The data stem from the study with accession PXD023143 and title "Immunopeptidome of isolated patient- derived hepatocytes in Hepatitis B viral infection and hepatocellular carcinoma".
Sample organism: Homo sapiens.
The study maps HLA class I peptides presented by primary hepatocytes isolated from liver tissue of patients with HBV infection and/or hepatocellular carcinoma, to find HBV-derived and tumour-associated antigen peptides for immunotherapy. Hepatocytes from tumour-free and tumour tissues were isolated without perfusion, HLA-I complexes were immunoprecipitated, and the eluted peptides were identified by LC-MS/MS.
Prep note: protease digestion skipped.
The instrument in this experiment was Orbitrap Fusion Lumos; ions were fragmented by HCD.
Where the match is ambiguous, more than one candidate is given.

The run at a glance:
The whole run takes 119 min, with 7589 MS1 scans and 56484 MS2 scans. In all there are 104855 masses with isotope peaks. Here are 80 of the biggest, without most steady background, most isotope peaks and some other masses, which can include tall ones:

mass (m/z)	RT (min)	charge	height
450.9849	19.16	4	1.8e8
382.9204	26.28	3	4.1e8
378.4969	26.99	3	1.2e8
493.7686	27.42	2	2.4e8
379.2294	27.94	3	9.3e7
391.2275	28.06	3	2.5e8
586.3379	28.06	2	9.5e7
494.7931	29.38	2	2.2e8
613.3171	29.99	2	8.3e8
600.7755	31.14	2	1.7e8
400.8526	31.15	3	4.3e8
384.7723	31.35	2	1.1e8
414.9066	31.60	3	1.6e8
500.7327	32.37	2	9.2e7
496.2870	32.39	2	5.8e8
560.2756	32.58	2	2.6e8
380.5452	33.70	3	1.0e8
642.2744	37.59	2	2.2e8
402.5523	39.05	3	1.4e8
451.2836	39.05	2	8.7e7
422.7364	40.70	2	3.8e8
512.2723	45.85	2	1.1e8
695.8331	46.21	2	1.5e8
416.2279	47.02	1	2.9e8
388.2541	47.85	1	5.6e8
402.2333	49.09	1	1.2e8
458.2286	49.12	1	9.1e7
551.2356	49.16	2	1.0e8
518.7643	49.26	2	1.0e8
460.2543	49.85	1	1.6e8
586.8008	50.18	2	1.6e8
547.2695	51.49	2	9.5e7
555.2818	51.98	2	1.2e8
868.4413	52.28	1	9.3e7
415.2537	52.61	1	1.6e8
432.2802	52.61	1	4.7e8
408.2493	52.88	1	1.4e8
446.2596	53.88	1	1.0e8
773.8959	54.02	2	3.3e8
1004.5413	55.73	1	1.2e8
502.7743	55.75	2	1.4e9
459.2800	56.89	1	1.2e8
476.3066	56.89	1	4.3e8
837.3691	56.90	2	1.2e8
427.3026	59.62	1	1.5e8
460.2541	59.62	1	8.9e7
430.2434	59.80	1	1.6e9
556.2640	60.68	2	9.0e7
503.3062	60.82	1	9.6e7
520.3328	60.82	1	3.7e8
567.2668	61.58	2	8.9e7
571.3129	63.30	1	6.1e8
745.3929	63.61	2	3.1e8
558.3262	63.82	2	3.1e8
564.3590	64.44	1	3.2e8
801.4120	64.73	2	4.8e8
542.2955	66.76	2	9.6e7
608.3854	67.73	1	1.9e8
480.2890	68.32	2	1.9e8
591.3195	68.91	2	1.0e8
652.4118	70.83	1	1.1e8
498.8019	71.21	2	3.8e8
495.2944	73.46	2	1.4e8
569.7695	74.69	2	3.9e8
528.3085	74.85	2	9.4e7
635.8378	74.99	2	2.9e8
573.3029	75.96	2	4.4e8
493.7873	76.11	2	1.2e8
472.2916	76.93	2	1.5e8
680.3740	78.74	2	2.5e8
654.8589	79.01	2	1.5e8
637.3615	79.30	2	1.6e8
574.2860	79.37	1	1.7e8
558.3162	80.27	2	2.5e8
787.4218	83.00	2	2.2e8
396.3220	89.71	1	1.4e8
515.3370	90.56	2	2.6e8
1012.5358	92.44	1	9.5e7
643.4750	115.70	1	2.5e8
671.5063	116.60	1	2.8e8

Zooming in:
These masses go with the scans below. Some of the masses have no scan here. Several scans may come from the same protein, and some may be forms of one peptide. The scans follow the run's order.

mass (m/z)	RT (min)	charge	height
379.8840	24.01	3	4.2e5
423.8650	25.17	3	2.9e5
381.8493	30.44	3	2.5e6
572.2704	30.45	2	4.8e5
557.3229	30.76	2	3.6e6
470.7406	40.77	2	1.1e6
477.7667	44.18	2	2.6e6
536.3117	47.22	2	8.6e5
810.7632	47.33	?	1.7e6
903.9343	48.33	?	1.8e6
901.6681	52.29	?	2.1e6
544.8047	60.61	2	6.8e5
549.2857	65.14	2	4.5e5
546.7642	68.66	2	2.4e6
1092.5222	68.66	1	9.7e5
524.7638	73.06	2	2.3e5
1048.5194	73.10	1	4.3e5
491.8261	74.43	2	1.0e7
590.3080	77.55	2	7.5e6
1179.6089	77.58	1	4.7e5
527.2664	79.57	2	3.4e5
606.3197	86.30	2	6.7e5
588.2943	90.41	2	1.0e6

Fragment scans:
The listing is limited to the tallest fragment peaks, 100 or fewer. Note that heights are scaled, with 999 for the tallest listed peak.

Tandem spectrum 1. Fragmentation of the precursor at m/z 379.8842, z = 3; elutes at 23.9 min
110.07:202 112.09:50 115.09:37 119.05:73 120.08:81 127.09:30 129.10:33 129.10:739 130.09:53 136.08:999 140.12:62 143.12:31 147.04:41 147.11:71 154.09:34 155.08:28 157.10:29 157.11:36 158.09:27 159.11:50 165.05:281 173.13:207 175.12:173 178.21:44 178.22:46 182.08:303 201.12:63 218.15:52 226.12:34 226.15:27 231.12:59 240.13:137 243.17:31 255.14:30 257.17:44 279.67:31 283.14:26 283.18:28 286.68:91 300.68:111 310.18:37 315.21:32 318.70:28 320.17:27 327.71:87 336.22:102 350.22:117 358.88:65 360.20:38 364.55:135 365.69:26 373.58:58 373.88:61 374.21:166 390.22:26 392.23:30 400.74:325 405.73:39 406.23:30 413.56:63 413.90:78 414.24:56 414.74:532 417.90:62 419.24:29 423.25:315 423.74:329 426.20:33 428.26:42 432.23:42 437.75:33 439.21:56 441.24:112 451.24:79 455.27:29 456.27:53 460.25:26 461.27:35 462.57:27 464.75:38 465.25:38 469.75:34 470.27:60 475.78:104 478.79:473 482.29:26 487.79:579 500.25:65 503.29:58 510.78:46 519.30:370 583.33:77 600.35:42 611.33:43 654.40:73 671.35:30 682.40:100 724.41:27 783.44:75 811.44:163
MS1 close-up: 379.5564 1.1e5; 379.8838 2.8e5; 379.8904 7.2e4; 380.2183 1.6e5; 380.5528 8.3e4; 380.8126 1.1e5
Suggested sequence: SLRRSVEKY (99%)
Protein: F-BAR domain only protein 1 (FCHO1, O14526)
Annotated peaks: {"y1": 182.08, "y2": 310.18, "b2": 201.12, "b4^2": 257.17, "b5": 600.35, "b5^2": 300.68, "b6^2": 350.22, "b7^2": 414.74, "b8^2": 478.79, "b5-NH3": 583.33, "b6-NH3": 682.40, "b7-NH3": 811.44, "b7-H2O^2": 405.73, "b7-NH3^2": 406.23, "b8-NH3^2": 470.27, "a2": 173.13, "parent-H2O^3": 373.88, "parent-NH3^3": 374.21, "R-NH3 immonium": 112.09, "Y immonium": 136.08}

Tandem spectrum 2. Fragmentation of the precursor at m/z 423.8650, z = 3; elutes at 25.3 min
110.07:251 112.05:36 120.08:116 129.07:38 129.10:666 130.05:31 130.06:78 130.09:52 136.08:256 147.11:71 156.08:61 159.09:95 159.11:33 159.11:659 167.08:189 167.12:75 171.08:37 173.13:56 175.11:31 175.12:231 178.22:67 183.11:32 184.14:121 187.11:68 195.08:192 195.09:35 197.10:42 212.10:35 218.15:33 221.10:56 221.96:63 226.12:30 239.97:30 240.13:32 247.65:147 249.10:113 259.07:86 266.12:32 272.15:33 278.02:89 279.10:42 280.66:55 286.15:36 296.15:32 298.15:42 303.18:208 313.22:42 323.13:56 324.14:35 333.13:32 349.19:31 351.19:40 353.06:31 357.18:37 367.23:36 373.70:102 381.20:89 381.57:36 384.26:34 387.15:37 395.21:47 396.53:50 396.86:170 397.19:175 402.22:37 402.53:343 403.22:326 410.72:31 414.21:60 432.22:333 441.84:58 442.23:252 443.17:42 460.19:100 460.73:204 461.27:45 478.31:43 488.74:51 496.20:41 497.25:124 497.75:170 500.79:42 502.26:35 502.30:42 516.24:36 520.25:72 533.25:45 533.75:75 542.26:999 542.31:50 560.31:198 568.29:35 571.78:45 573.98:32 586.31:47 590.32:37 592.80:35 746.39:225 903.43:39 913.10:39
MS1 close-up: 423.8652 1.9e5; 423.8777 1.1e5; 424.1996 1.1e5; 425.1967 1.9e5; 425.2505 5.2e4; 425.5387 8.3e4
Suggested sequence: [-17.0265]-QM[+15.9949]QHWKEQR (99%)
Protein: Catalase (CAT, P04040)
Annotated peaks: {"y1": 175.12, "y2": 303.18, "y3": 432.22, "y4": 560.31, "y4^2": 280.66, "y5": 746.39, "y5^2": 373.70, "y6^2": 442.23, "b2": 259.07, "y2-NH3": 286.15, "y3-H2O": 414.21, "y4-H2O": 542.31, "y4-NH3^2": 272.15, "y7-H2O^2": 497.25, "y7-NH3^2": 497.75, "b2-CH4SO": 195.08, "b3-CH4SO": 323.13, "b4-CH4SO": 460.19, "parent-CH4SO^3": 402.53, "H immonium": 110.07, "W immonium": 159.09}

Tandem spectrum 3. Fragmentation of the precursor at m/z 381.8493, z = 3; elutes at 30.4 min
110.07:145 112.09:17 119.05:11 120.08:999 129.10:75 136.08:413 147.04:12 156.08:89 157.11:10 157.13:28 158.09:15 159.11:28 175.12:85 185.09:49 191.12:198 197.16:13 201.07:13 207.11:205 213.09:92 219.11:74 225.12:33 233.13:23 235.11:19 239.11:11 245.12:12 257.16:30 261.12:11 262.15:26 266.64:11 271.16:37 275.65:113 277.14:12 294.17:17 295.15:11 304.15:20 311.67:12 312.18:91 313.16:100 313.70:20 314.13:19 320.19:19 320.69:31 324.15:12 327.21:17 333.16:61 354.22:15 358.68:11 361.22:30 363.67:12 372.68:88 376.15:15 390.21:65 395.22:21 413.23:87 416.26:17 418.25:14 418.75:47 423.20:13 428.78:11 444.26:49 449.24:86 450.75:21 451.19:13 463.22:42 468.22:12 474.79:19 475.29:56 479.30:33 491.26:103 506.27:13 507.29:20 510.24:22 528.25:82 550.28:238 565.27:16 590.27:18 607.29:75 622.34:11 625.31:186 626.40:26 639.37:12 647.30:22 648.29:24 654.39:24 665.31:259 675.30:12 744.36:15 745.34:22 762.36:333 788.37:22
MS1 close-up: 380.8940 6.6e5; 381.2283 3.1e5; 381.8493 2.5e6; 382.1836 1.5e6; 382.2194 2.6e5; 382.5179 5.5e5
Suggested sequence: FAYPDTHRH (99%)
Protein: Catalase (CAT, P04040)
Annotated peaks: {"y1": 156.08, "y2": 312.18, "y3": 449.24, "y3^2": 225.12, "y4": 550.28, "y4^2": 275.65, "y5": 665.31, "y5^2": 333.16, "y6": 762.36, "y7^2": 463.22, "b2": 219.11, "y2-H2O": 294.17, "y2-NH3": 295.15, "y4-H2O^2": 266.64, "y5-H2O": 647.30, "y5-NH3": 648.29, "y5-H2O^2": 324.15, "y6-H2O": 744.36, "y6-NH3": 745.34, "y6-H2O^2": 372.68, "a2": 191.12, "int PD-CO": 185.09, "int AY-CO": 207.11, "int PD": 213.09, "int YP-CO": 233.13, "int AY": 235.11, "int TH": 239.11, "int YP": 261.12, "int PDT": 314.13, "int YPD": 376.15, "int THR": 395.22, "int PDTH": 451.19, "int DTHR": 510.24, "int PDTHR": 607.29, "H immonium": 110.07, "R-NH3 immonium": 112.09, "F immonium": 120.08, "Y immonium": 136.08}

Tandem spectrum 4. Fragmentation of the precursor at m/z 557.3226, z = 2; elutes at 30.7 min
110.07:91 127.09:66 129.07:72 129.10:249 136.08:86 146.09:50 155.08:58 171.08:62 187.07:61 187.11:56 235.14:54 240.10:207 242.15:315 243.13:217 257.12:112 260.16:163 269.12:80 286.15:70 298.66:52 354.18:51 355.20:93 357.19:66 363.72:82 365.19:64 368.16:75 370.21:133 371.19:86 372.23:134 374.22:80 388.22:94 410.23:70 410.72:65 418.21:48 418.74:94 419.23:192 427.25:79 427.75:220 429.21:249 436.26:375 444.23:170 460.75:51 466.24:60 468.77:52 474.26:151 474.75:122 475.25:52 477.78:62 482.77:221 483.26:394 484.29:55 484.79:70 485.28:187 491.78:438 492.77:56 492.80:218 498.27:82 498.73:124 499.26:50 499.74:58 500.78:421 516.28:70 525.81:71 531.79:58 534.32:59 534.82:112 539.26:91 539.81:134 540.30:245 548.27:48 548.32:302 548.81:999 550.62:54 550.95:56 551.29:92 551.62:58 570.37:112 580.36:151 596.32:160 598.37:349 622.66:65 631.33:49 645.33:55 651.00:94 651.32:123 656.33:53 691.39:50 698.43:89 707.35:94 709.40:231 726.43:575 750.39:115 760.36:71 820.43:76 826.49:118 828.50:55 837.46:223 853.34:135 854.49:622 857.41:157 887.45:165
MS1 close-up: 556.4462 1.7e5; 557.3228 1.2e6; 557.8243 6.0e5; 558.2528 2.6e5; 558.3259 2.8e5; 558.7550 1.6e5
Suggested sequence: ERAKIQQQL (99%)
Protein: Coiled-coil domain-containing protein 112 (CCDC112, Q8NEF3)
Annotated peaks: {"y2": 260.16, "y3": 388.22, "y4": 516.28, "y7": 828.50, "y8^2": 492.80, "b2": 286.15, "b3": 357.19, "b4": 485.28, "b5": 598.37, "b6": 726.43, "b6^2": 363.72, "b7": 854.49, "b7^2": 427.75, "b8^2": 491.78, "y2-H2O": 242.15, "y2-NH3": 243.13, "y3-H2O": 370.21, "y3-NH3": 371.19, "y4-H2O": 498.27, "y4-NH3": 499.26, "y8-NH3^2": 484.29, "b2-NH3": 269.12, "b5-H2O": 580.36, "b6-NH3": 709.40, "b6-NH3^2": 355.20, "b7-NH3": 837.46, "b7-H2O^2": 418.74, "b7-NH3^2": 419.23, "b8-H2O^2": 482.77, "b8-NH3^2": 483.26, "a5": 570.37, "a6": 698.43, "a7": 826.49, "parent-H2O^2": 548.32, "parent-NH3^2": 548.81, "int QQ": 257.12}

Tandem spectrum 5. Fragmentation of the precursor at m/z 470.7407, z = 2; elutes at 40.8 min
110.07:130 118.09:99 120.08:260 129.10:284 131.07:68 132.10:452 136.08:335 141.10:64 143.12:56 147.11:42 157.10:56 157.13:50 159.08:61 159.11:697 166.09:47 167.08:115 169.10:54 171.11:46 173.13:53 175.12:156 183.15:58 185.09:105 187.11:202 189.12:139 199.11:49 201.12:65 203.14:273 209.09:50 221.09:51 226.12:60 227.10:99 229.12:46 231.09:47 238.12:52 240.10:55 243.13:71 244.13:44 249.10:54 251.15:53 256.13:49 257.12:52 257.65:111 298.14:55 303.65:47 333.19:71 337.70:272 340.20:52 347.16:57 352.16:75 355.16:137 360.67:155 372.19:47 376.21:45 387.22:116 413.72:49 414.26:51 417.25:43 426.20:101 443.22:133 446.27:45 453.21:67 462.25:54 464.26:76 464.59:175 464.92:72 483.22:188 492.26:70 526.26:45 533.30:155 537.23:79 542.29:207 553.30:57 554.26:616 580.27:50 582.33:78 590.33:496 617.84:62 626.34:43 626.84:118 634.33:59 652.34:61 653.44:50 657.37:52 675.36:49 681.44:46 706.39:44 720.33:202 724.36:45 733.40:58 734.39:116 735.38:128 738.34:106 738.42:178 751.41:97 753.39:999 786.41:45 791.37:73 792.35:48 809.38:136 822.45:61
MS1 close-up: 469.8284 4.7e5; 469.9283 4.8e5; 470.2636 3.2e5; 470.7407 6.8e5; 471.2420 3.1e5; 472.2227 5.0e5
Suggested sequence: APEQQPSAL (99%)
Protein: Catalase (CAT, P04040)
Annotated peaks: {"y1": 132.10, "y2": 203.14, "y4": 387.22, "b2": 169.10, "b3": 298.14, "b4": 426.20, "b5": 554.26, "b7": 738.34, "b8": 809.38, "b5-NH3": 537.23, "b7-H2O": 720.33, "b8-H2O": 791.37, "b8-NH3": 792.35, "a2": 141.10, "a5": 526.26, "int PSA-H2O": 238.12, "int PSA": 256.13, "int PEQ": 355.16, "int PEQQ": 483.22, "int PEQQP": 580.27}

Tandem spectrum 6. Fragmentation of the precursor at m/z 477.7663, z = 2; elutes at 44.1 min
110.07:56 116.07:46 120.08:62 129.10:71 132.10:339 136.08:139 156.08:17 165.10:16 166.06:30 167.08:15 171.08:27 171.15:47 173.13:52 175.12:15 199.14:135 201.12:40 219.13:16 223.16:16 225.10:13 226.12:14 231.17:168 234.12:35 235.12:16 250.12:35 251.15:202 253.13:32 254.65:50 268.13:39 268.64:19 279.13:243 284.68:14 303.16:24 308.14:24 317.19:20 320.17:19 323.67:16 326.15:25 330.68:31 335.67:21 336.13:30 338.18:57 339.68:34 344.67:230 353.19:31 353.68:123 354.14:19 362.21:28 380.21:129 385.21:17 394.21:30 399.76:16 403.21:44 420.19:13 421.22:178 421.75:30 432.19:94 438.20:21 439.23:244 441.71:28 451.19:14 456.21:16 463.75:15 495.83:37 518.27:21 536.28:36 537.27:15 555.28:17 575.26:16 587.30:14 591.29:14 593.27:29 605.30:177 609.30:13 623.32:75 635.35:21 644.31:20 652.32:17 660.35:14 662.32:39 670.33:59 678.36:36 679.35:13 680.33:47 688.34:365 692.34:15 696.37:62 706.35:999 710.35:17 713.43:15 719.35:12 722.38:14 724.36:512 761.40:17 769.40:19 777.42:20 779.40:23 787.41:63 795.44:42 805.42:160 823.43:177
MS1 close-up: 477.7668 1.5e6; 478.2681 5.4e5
Suggested sequence: IHSTPSTVL (98%)
Protein: Kelch-like protein 22 (KLHL22, Q53GT1)
Annotated peaks: {"y1": 132.10, "y2": 231.17, "b2": 251.15, "b3": 338.18, "b4": 439.23, "b5": 536.28, "b5^2": 268.64, "b6": 623.32, "b7": 724.36, "b8": 823.43, "b3-H2O": 320.17, "b5-H2O": 518.27, "b6-H2O": 605.30, "b6-H2O^2": 303.16, "b7-H2O": 706.35, "b7-H2O^2": 353.68, "b8-H2O": 805.42, "b8-H2O^2": 403.21, "a2": 223.16, "a7": 696.37, "a8": 795.44, "int TV-CO": 173.13, "int TV": 201.12, "int HS": 225.10, "int HST-H2O": 308.14, "int HST": 326.15, "int PSTV": 385.21, "H immonium": 110.07}

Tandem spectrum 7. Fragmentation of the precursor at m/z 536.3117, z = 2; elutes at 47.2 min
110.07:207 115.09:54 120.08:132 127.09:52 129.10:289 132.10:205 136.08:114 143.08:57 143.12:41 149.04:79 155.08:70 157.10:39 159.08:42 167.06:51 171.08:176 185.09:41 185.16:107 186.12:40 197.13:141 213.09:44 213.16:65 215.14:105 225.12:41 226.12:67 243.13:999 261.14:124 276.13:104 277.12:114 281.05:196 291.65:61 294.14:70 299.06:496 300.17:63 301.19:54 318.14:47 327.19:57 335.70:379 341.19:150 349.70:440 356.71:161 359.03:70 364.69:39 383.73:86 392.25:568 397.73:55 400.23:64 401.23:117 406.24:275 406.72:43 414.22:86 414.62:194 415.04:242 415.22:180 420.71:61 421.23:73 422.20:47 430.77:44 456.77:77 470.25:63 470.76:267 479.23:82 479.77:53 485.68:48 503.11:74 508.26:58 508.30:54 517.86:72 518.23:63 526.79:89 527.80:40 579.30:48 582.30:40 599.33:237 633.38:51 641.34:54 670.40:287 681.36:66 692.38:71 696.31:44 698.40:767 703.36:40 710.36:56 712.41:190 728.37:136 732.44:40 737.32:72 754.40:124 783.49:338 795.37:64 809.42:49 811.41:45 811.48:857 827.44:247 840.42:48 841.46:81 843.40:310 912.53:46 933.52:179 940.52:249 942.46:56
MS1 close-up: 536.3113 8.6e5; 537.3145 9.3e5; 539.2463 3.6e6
Suggested sequence: KRDAQVIEL (98%)
Protein: Transmembrane protein 273 (TMEM273, Q5T292)
Annotated peaks: {"y1": 132.10, "y2": 261.14, "b3": 400.23, "b5": 599.33, "b5^2": 300.17, "b6": 698.40, "b6^2": 349.70, "b7": 811.48, "b7^2": 406.24, "b8": 940.52, "b8^2": 470.76, "y2-H2O": 243.13, "b5-NH3": 582.30, "b5-NH3^2": 291.65, "b6-NH3": 681.36, "b6-NH3^2": 341.19, "b7-NH3^2": 397.73, "a6": 670.40, "a7": 783.49, "a8": 912.53, "parent-NH3^2": 527.80}

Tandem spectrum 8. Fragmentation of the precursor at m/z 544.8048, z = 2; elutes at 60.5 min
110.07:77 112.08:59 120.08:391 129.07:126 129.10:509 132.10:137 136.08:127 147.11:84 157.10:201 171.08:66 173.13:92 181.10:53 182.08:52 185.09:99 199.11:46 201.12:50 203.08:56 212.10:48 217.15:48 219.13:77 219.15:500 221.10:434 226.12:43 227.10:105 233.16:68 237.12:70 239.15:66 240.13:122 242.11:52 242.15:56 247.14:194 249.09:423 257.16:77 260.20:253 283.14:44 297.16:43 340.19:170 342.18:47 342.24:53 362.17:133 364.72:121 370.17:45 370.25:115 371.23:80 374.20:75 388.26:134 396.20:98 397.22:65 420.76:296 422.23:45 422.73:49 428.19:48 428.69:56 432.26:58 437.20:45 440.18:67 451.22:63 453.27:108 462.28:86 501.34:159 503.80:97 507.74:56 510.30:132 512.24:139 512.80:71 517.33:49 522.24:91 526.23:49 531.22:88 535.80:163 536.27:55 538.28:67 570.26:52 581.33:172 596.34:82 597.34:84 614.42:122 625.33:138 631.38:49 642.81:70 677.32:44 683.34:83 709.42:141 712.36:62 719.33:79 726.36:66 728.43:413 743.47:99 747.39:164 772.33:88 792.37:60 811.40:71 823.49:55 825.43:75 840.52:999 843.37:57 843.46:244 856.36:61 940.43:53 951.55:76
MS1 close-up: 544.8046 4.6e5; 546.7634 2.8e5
Suggested sequence: M[+15.9949]TPEIIQKL (99%)
Protein: Pre-mRNA-processing factor 19 (PRPF19, Q9UMS4)
Annotated peaks: {"y1": 132.10, "y2": 260.20, "y3": 388.26, "y4": 501.34, "y5": 614.42, "y6": 743.47, "y7": 840.52, "y7^2": 420.76, "b2": 249.09, "y3-H2O": 370.25, "y3-NH3": 371.23, "y7-NH3": 823.49, "y8-H2O^2": 462.28, "b2-CH4SO": 185.09, "b5-H2O": 570.26, "b6-H2O": 683.34, "b7-H2O": 811.40, "a2": 221.10, "parent-CH4SO^2": 512.80, "parent-H2O^2": 535.80, "int PEI": 340.19, "int PEII": 453.27, "int PEIIQ": 581.33, "int PEIIQK": 709.42}
Another precursor seems to contribute: FVDPNGKISL, 2+, precursor 545.30. Ions: y2 219.13, b2 247.14, b3 362.17, y5 517.33, y6 631.38, y7 728.43, y8 843.46

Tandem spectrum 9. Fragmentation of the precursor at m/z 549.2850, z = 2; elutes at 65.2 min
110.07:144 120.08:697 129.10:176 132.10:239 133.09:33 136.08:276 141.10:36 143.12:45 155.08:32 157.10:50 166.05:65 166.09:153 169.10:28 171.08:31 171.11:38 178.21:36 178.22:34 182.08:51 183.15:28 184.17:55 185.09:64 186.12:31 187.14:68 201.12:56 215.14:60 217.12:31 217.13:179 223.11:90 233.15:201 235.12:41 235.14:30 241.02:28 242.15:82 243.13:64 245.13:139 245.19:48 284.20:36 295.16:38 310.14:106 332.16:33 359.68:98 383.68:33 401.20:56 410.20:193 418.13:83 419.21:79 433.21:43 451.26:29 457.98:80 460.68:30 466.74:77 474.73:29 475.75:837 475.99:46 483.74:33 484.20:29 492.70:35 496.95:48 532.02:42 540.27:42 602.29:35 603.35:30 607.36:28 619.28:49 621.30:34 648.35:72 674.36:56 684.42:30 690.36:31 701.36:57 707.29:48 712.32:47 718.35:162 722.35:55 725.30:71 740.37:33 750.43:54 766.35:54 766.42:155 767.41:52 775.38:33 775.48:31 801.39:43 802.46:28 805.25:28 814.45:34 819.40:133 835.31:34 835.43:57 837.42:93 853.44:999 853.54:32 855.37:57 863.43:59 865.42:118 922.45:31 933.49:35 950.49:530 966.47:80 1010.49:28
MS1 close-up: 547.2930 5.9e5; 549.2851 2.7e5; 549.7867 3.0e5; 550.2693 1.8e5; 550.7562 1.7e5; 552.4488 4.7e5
Suggested sequence: FPSYRDVTL (99%)
Protein: Queuosine 5'-phosphate N-glycosylase/hydrolase (QNG1, Q5T6V5)
Annotated peaks: {"y1": 132.10, "y2": 233.15, "y5": 603.35, "y6": 766.42, "y7": 853.44, "y8": 950.49, "y8^2": 475.75, "b2": 245.13, "b3": 332.16, "b6": 766.35, "b6^2": 383.68, "b7": 865.42, "b7^2": 433.21, "b8": 966.47, "b8^2": 483.74, "y2-H2O": 215.14, "y7-H2O": 835.43, "y8-H2O^2": 466.74, "b8-H2O^2": 474.73, "a2": 217.13, "a7": 837.42, "int PS-CO": 157.10, "int PS": 185.09, "int VT": 201.12, "int PSYRD": 619.28, "int PSYRDV": 718.35, "F immonium": 120.08, "Y immonium": 136.08}

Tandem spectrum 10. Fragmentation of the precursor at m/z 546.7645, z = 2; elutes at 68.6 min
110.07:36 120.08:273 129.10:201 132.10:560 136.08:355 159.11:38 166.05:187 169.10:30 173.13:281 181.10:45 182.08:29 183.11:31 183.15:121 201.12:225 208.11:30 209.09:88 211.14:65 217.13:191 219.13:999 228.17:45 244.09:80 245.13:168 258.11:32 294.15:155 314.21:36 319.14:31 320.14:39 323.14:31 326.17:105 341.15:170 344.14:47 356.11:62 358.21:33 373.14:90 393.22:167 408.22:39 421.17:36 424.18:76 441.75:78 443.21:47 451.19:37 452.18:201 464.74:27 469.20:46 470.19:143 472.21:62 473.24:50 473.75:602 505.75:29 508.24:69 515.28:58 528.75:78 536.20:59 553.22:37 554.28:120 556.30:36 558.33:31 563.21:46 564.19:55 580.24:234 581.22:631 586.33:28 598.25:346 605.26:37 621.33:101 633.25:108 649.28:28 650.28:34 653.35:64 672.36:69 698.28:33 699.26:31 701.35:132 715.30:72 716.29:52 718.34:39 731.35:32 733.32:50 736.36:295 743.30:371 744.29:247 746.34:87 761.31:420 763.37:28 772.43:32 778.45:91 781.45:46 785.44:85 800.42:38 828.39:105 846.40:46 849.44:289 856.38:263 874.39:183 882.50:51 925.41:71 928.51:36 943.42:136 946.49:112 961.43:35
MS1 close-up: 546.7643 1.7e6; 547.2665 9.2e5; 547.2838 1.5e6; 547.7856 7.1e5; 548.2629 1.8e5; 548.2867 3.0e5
Suggested sequence: QPDQEYLSL (99%)
Protein: Transcription factor Spi-C (SPIC, Q8N5J4)
Annotated peaks: {"y1": 132.10, "y2": 219.13, "b3": 341.15, "b4": 469.20, "b5": 598.25, "b6": 761.31, "b7": 874.39, "b8": 961.43, "y2-H2O": 201.12, "y3-H2O": 314.21, "b2-H2O": 208.11, "b2-NH3": 209.09, "b3-H2O": 323.14, "b4-H2O": 451.19, "b4-NH3": 452.18, "b5-H2O": 580.24, "b5-NH3": 581.22, "b6-H2O": 743.30, "b7-H2O": 856.38, "b8-H2O": 943.42, "a6": 733.32, "a7": 846.40, "int DQ": 244.09, "int QE": 258.11, "int DQE": 373.14, "int QEY": 421.17, "int PDQE": 470.19, "int DQEY": 536.20, "int PDQEY": 633.25, "int PDQEYL": 746.34, "Y immonium": 136.08}
Another precursor seems to contribute: FPLDLDVKM[+15.9949], 2+, precursor 547.28. Ions: y1 166.05, b2 245.13, y2 294.15, b3 358.21, y3 393.22, b4 473.24, y4 508.24, b5 586.33, y5 621.33, b6 701.35, y6 736.36, b7 800.42, y7 849.44, b8 928.51, y8 946.49

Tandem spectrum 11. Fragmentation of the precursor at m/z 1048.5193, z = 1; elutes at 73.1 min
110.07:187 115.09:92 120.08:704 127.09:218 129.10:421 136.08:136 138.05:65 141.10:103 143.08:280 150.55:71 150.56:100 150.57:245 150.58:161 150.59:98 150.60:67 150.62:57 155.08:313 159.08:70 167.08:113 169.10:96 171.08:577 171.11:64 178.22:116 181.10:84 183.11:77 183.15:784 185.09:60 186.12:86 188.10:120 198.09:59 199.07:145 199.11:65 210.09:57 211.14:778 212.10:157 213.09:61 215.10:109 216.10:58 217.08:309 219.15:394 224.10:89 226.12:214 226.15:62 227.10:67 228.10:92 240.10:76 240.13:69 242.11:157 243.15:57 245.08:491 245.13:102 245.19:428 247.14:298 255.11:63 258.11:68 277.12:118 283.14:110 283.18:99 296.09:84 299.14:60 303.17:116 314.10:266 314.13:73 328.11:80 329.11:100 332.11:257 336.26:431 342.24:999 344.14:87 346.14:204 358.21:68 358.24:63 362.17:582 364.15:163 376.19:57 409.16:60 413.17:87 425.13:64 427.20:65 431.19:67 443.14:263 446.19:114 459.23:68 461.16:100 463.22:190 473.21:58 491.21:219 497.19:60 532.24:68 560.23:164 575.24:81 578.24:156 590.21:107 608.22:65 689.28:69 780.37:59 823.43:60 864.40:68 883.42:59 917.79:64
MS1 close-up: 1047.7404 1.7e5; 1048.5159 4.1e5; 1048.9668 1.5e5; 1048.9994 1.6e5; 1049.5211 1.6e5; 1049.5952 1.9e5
Suggested sequence: FVDESEPLL (99%)
Protein: Tumor necrosis factor receptor superfamily member 21 (TNFRSF21, O75509)
Annotated peaks: {"y2": 245.19, "y3": 342.24, "b2": 247.14, "b3": 362.17, "b4": 491.21, "b5": 578.24, "b4-H2O": 473.21, "b5-H2O": 560.23, "b6-H2O": 689.28, "a2": 219.15, "a4": 463.22, "int DES-H2O": 314.10, "int SEP": 314.13, "int DES": 332.11, "int VDE": 344.14, "F immonium": 120.08}

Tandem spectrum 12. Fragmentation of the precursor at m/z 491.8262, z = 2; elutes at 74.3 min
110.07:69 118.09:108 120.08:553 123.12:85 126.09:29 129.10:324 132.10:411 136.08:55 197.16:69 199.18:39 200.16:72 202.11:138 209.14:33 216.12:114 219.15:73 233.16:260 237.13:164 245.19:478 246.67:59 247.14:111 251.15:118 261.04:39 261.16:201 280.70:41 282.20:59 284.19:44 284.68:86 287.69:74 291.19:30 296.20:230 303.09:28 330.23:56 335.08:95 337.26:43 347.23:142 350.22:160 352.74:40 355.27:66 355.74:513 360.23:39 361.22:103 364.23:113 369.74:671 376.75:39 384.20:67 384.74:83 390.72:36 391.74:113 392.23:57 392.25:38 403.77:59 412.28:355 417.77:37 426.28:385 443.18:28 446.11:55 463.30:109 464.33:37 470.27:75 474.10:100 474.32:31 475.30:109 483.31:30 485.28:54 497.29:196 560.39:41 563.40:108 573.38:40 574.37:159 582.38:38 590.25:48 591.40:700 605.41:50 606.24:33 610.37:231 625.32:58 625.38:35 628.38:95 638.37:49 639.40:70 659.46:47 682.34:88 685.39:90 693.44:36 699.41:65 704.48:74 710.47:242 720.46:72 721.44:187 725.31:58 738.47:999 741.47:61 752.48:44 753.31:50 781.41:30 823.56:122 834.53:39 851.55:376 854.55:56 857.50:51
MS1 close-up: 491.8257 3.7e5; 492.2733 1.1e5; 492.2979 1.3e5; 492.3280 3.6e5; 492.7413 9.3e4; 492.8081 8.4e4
Suggested sequence: KLLHVFLL (99%)
Protein: Complement factor I (CFI, P05156)
Annotated peaks: {"y1": 132.10, "y2": 245.19, "y3": 392.25, "y5": 628.38, "y6": 741.47, "y7": 854.55, "b3": 355.27, "b4^2": 246.67, "b5": 591.40, "b5^2": 296.20, "b6": 738.47, "b6^2": 369.74, "b7": 851.55, "b7^2": 426.28, "b3-H2O": 337.26, "b4-H2O": 474.32, "b4-NH3": 475.30, "b5-H2O": 573.38, "b5-NH3": 574.37, "b5-NH3^2": 287.69, "b6-H2O": 720.46, "b6-NH3": 721.44, "b6-NH3^2": 361.22, "b7-NH3": 834.53, "b7-NH3^2": 417.77, "a5": 563.40, "a6": 710.47, "a7": 823.56, "parent-NH3^2": 483.31, "int HV-CO": 209.14, "int VF-CO": 219.15, "int FL-CO": 233.16, "int HV": 237.13, "int VF": 247.14, "int LH": 251.15, "int FL": 261.16, "int LHV": 350.22, "int VFL": 360.23, "int LLH": 364.23, "int HVF": 384.20, "int LLHV": 463.30, "int LHVF": 497.29, "H immonium": 110.07, "F immonium": 120.08}

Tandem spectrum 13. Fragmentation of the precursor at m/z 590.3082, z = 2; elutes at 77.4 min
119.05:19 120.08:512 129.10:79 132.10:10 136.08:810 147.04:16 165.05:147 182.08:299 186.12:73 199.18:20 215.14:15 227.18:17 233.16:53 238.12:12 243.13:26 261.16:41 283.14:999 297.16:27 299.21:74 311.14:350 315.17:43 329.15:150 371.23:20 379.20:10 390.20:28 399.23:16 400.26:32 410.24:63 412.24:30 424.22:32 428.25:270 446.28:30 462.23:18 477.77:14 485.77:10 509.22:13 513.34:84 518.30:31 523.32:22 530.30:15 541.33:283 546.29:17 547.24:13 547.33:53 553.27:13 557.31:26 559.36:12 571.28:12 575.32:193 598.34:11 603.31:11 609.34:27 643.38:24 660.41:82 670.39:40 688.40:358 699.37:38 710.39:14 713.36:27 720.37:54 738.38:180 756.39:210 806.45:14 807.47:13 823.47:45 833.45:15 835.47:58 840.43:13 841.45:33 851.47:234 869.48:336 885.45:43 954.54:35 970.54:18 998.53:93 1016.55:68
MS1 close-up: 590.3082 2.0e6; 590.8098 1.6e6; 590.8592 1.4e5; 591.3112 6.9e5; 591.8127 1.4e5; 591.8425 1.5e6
Suggested sequence: YFLGKEIFY (99%)
Protein: Transcription factor Spi-C (SPIC, Q8N5J4)
Annotated peaks: {"y1": 182.08, "y2": 329.15, "y4": 571.28, "y5": 699.37, "y6": 756.39, "y7": 869.48, "y8": 1016.55, "b2": 311.14, "b3": 424.22, "b5": 609.34, "b6": 738.38, "b7": 851.47, "b8": 998.53, "y4-H2O": 553.27, "b6-H2O": 720.37, "b7-H2O": 833.45, "a2": 283.14, "a6": 710.39, "a7": 823.47, "a8": 970.54, "int GK": 186.12, "int EI-CO": 215.14, "int FL-CO": 233.16, "int EI": 243.13, "int FL": 261.16, "int GKE-H2O": 297.16, "int LGK": 299.21, "int GKE": 315.17, "int KEI": 371.23, "int EIF": 390.20, "int LGKE": 428.25, "int FLGK": 446.28, "int KEIF": 518.30, "F immonium": 120.08, "Y immonium": 136.08}

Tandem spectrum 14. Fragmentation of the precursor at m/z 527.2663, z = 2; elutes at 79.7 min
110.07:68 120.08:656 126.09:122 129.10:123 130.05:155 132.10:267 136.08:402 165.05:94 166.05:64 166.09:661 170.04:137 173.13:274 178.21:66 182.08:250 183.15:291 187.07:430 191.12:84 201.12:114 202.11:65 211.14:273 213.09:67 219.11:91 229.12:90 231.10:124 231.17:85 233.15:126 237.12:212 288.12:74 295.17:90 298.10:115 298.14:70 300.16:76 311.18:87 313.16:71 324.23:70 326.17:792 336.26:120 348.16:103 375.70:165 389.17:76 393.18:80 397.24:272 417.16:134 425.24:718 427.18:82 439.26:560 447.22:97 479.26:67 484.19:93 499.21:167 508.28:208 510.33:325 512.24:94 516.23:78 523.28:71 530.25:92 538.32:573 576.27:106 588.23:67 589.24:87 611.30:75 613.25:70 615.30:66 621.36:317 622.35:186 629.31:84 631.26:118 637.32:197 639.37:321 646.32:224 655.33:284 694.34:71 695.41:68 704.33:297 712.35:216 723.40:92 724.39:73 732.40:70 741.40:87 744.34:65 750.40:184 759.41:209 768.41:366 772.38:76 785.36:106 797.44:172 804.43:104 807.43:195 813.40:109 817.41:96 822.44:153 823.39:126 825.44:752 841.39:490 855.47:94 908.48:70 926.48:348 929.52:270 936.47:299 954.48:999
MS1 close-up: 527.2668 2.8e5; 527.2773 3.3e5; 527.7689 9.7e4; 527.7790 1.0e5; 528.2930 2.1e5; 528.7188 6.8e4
Suggested sequence: FAEVEQIAF (70%) / FAEVEQLAF (20%)
Protein: Catalase (CAT, P04040)
Annotated peaks (top candidate): {"y1": 166.09, "y2": 237.12, "b2": 219.11, "b3": 348.16, "b4": 447.22, "b5": 576.27, "b6": 704.33, "b7": 817.41, "a2": 191.12, "F immonium": 120.08}

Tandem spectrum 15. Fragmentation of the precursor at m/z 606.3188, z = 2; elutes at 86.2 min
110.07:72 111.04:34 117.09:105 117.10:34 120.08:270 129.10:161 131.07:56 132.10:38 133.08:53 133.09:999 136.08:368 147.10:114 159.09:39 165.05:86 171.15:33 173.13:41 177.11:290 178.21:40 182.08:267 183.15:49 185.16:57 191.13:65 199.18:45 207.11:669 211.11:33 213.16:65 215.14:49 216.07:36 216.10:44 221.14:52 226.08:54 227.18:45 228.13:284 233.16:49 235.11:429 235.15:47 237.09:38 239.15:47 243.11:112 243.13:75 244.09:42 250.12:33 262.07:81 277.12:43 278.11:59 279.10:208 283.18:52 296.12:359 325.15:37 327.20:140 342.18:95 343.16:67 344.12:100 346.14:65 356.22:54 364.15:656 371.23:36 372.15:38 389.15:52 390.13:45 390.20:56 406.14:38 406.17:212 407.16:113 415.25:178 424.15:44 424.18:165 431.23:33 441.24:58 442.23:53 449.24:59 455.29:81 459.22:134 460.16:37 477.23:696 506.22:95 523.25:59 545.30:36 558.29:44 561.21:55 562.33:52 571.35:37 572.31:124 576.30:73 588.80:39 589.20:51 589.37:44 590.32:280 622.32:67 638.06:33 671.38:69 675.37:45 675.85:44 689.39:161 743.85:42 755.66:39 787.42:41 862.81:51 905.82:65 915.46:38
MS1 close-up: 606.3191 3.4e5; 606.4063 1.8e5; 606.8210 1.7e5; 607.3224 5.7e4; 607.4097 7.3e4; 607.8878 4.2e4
Suggested sequence: SFELIVVQNY (99%)
Protein: Kelch repeat and BTB domain-containing protein 7 (KBTBD7, Q8WVZ9)
Annotated peaks: {"y1": 182.08, "y2": 296.12, "y3": 424.18, "y4": 523.25, "y5": 622.32, "b2": 235.11, "b3": 364.15, "b4": 477.23, "b5": 590.32, "b6": 689.39, "y2-H2O": 278.11, "y2-NH3": 279.10, "y3-H2O": 406.17, "y3-NH3": 407.16, "y4-NH3": 506.22, "b3-H2O": 346.14, "b4-H2O": 459.22, "b5-H2O": 572.31, "b6-H2O": 671.38, "a2": 207.11, "a4": 449.24, "a5": 562.33, "int IV-CO": 185.16, "int LI-CO": 199.18, "int IV": 213.16, "int EL-CO": 215.14, "int LI": 227.18, "int VQ": 228.13, "int QN": 243.11, "int EL": 243.13, "int FE": 277.12, "int VVQ": 327.20, "int VQN": 342.18, "int ELI": 356.22, "int FEL": 390.20, "int VVQN": 441.24, "int ELIV": 455.29, "F immonium": 120.08, "Y immonium": 136.08}

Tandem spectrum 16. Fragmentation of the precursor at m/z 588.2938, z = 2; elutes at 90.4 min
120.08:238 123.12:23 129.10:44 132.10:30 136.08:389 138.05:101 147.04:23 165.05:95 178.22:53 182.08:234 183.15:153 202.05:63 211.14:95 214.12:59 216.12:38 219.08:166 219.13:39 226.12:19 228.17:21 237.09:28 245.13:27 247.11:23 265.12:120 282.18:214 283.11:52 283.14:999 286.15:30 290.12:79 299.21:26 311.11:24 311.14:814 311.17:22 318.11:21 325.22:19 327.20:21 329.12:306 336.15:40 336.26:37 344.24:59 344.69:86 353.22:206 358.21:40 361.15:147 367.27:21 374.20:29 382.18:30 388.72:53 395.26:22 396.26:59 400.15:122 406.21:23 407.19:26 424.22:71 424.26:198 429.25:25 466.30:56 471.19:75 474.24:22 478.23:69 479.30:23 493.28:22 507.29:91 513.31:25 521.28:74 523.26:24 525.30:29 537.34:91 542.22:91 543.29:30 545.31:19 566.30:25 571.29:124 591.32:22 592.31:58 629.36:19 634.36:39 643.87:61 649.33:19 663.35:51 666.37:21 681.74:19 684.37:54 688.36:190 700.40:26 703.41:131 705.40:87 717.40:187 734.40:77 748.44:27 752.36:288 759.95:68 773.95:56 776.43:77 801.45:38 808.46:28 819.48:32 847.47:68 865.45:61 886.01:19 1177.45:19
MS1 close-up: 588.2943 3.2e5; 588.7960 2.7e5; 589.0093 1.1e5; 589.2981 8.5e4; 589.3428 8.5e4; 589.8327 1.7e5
Suggested sequence: FYLPIAAAM[+15.9949]Y (99%)
Protein: Farnesyl pyrophosphate synthase (FDPS, P14324)
Annotated peaks: {"y1": 182.08, "y2": 329.12, "y3": 400.15, "y4": 471.19, "y5": 542.22, "y7": 752.36, "y8": 865.45, "b2": 311.14, "b3": 424.22, "b4": 521.28, "b5": 634.36, "b6": 705.40, "b7": 776.43, "b8": 847.47, "y2-CH4SO": 265.12, "y2-H2O": 311.11, "y3-CH4SO": 336.15, "y4-CH4SO": 407.19, "y5-CH4SO": 478.23, "y7-CH4SO": 688.36, "y8-CH4SO": 801.45, "b3-H2O": 406.21, "a2": 283.14, "a4": 493.28, "a7": 748.44, "a8": 819.48, "int LP-CO": 183.15, "int LP": 211.14, "int AAA": 214.12, "int AM[+15.9949]": 219.08, "int PIA": 282.18, "int AAM[+15.9949]": 290.12, "int IAAA": 327.20, "int PIAA": 353.22, "int AAAM[+15.9949]": 361.15, "int LPIA": 395.26, "int PIAAA": 424.26, "int PIAAAM[+15.9949]": 571.29, "F immonium": 120.08, "Y immonium": 136.08}

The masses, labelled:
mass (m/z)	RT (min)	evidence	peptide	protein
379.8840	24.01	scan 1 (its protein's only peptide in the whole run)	SLRRSVEKY	FCHO1 (rests on one peptide)
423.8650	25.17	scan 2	[-17.0265]-QM[+15.9949]QHWKEQR	CAT
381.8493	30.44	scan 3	FAYPDTHRH	CAT
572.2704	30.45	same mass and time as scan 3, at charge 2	FAYPDTHRH	CAT
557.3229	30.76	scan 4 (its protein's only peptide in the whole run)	ERAKIQQQL	CCDC112 (rests on one peptide)
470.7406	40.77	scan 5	APEQQPSAL	CAT
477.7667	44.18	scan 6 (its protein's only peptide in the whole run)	IHSTPSTVL	KLHL22 (rests on one peptide)
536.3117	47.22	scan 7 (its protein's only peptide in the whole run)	KRDAQVIEL	TMEM273 (rests on one peptide)
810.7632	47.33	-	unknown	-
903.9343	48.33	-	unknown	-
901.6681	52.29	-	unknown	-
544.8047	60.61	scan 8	M[+15.9949]TPEIIQKL	PRPF19
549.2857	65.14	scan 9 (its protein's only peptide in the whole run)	FPSYRDVTL	QNG1 (rests on one peptide)
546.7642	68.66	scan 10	QPDQEYLSL	SPIC
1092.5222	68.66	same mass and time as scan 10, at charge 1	QPDQEYLSL	SPIC
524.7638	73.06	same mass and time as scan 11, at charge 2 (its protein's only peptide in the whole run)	FVDESEPLL	TNFRSF21 (rests on one peptide)
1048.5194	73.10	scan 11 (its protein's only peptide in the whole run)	FVDESEPLL	TNFRSF21 (rests on one peptide)
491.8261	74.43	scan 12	KLLHVFLL	CFI
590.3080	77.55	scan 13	YFLGKEIFY	SPIC
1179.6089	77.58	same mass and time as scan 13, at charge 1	YFLGKEIFY	SPIC
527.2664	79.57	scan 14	FAEVEQIAF (I or L uncertain)	CAT
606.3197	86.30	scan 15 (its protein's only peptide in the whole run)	SFELIVVQNY	KBTBD7 (rests on one peptide)
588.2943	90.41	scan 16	FYLPIAAAM[+15.9949]Y	FDPS

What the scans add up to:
- Scans 2, 3, 5 and 14: 4 peptides of Catalase (CAT, P04040). These scans cover residues 11-19, 326-334, 356-364 and 411-419 of its 527 residues.
- Scans 10 and 13: 2 peptides of Transcription factor Spi-C (SPIC, Q8N5J4). These scans cover residues 205-213 and 218-226 of its 248 residues.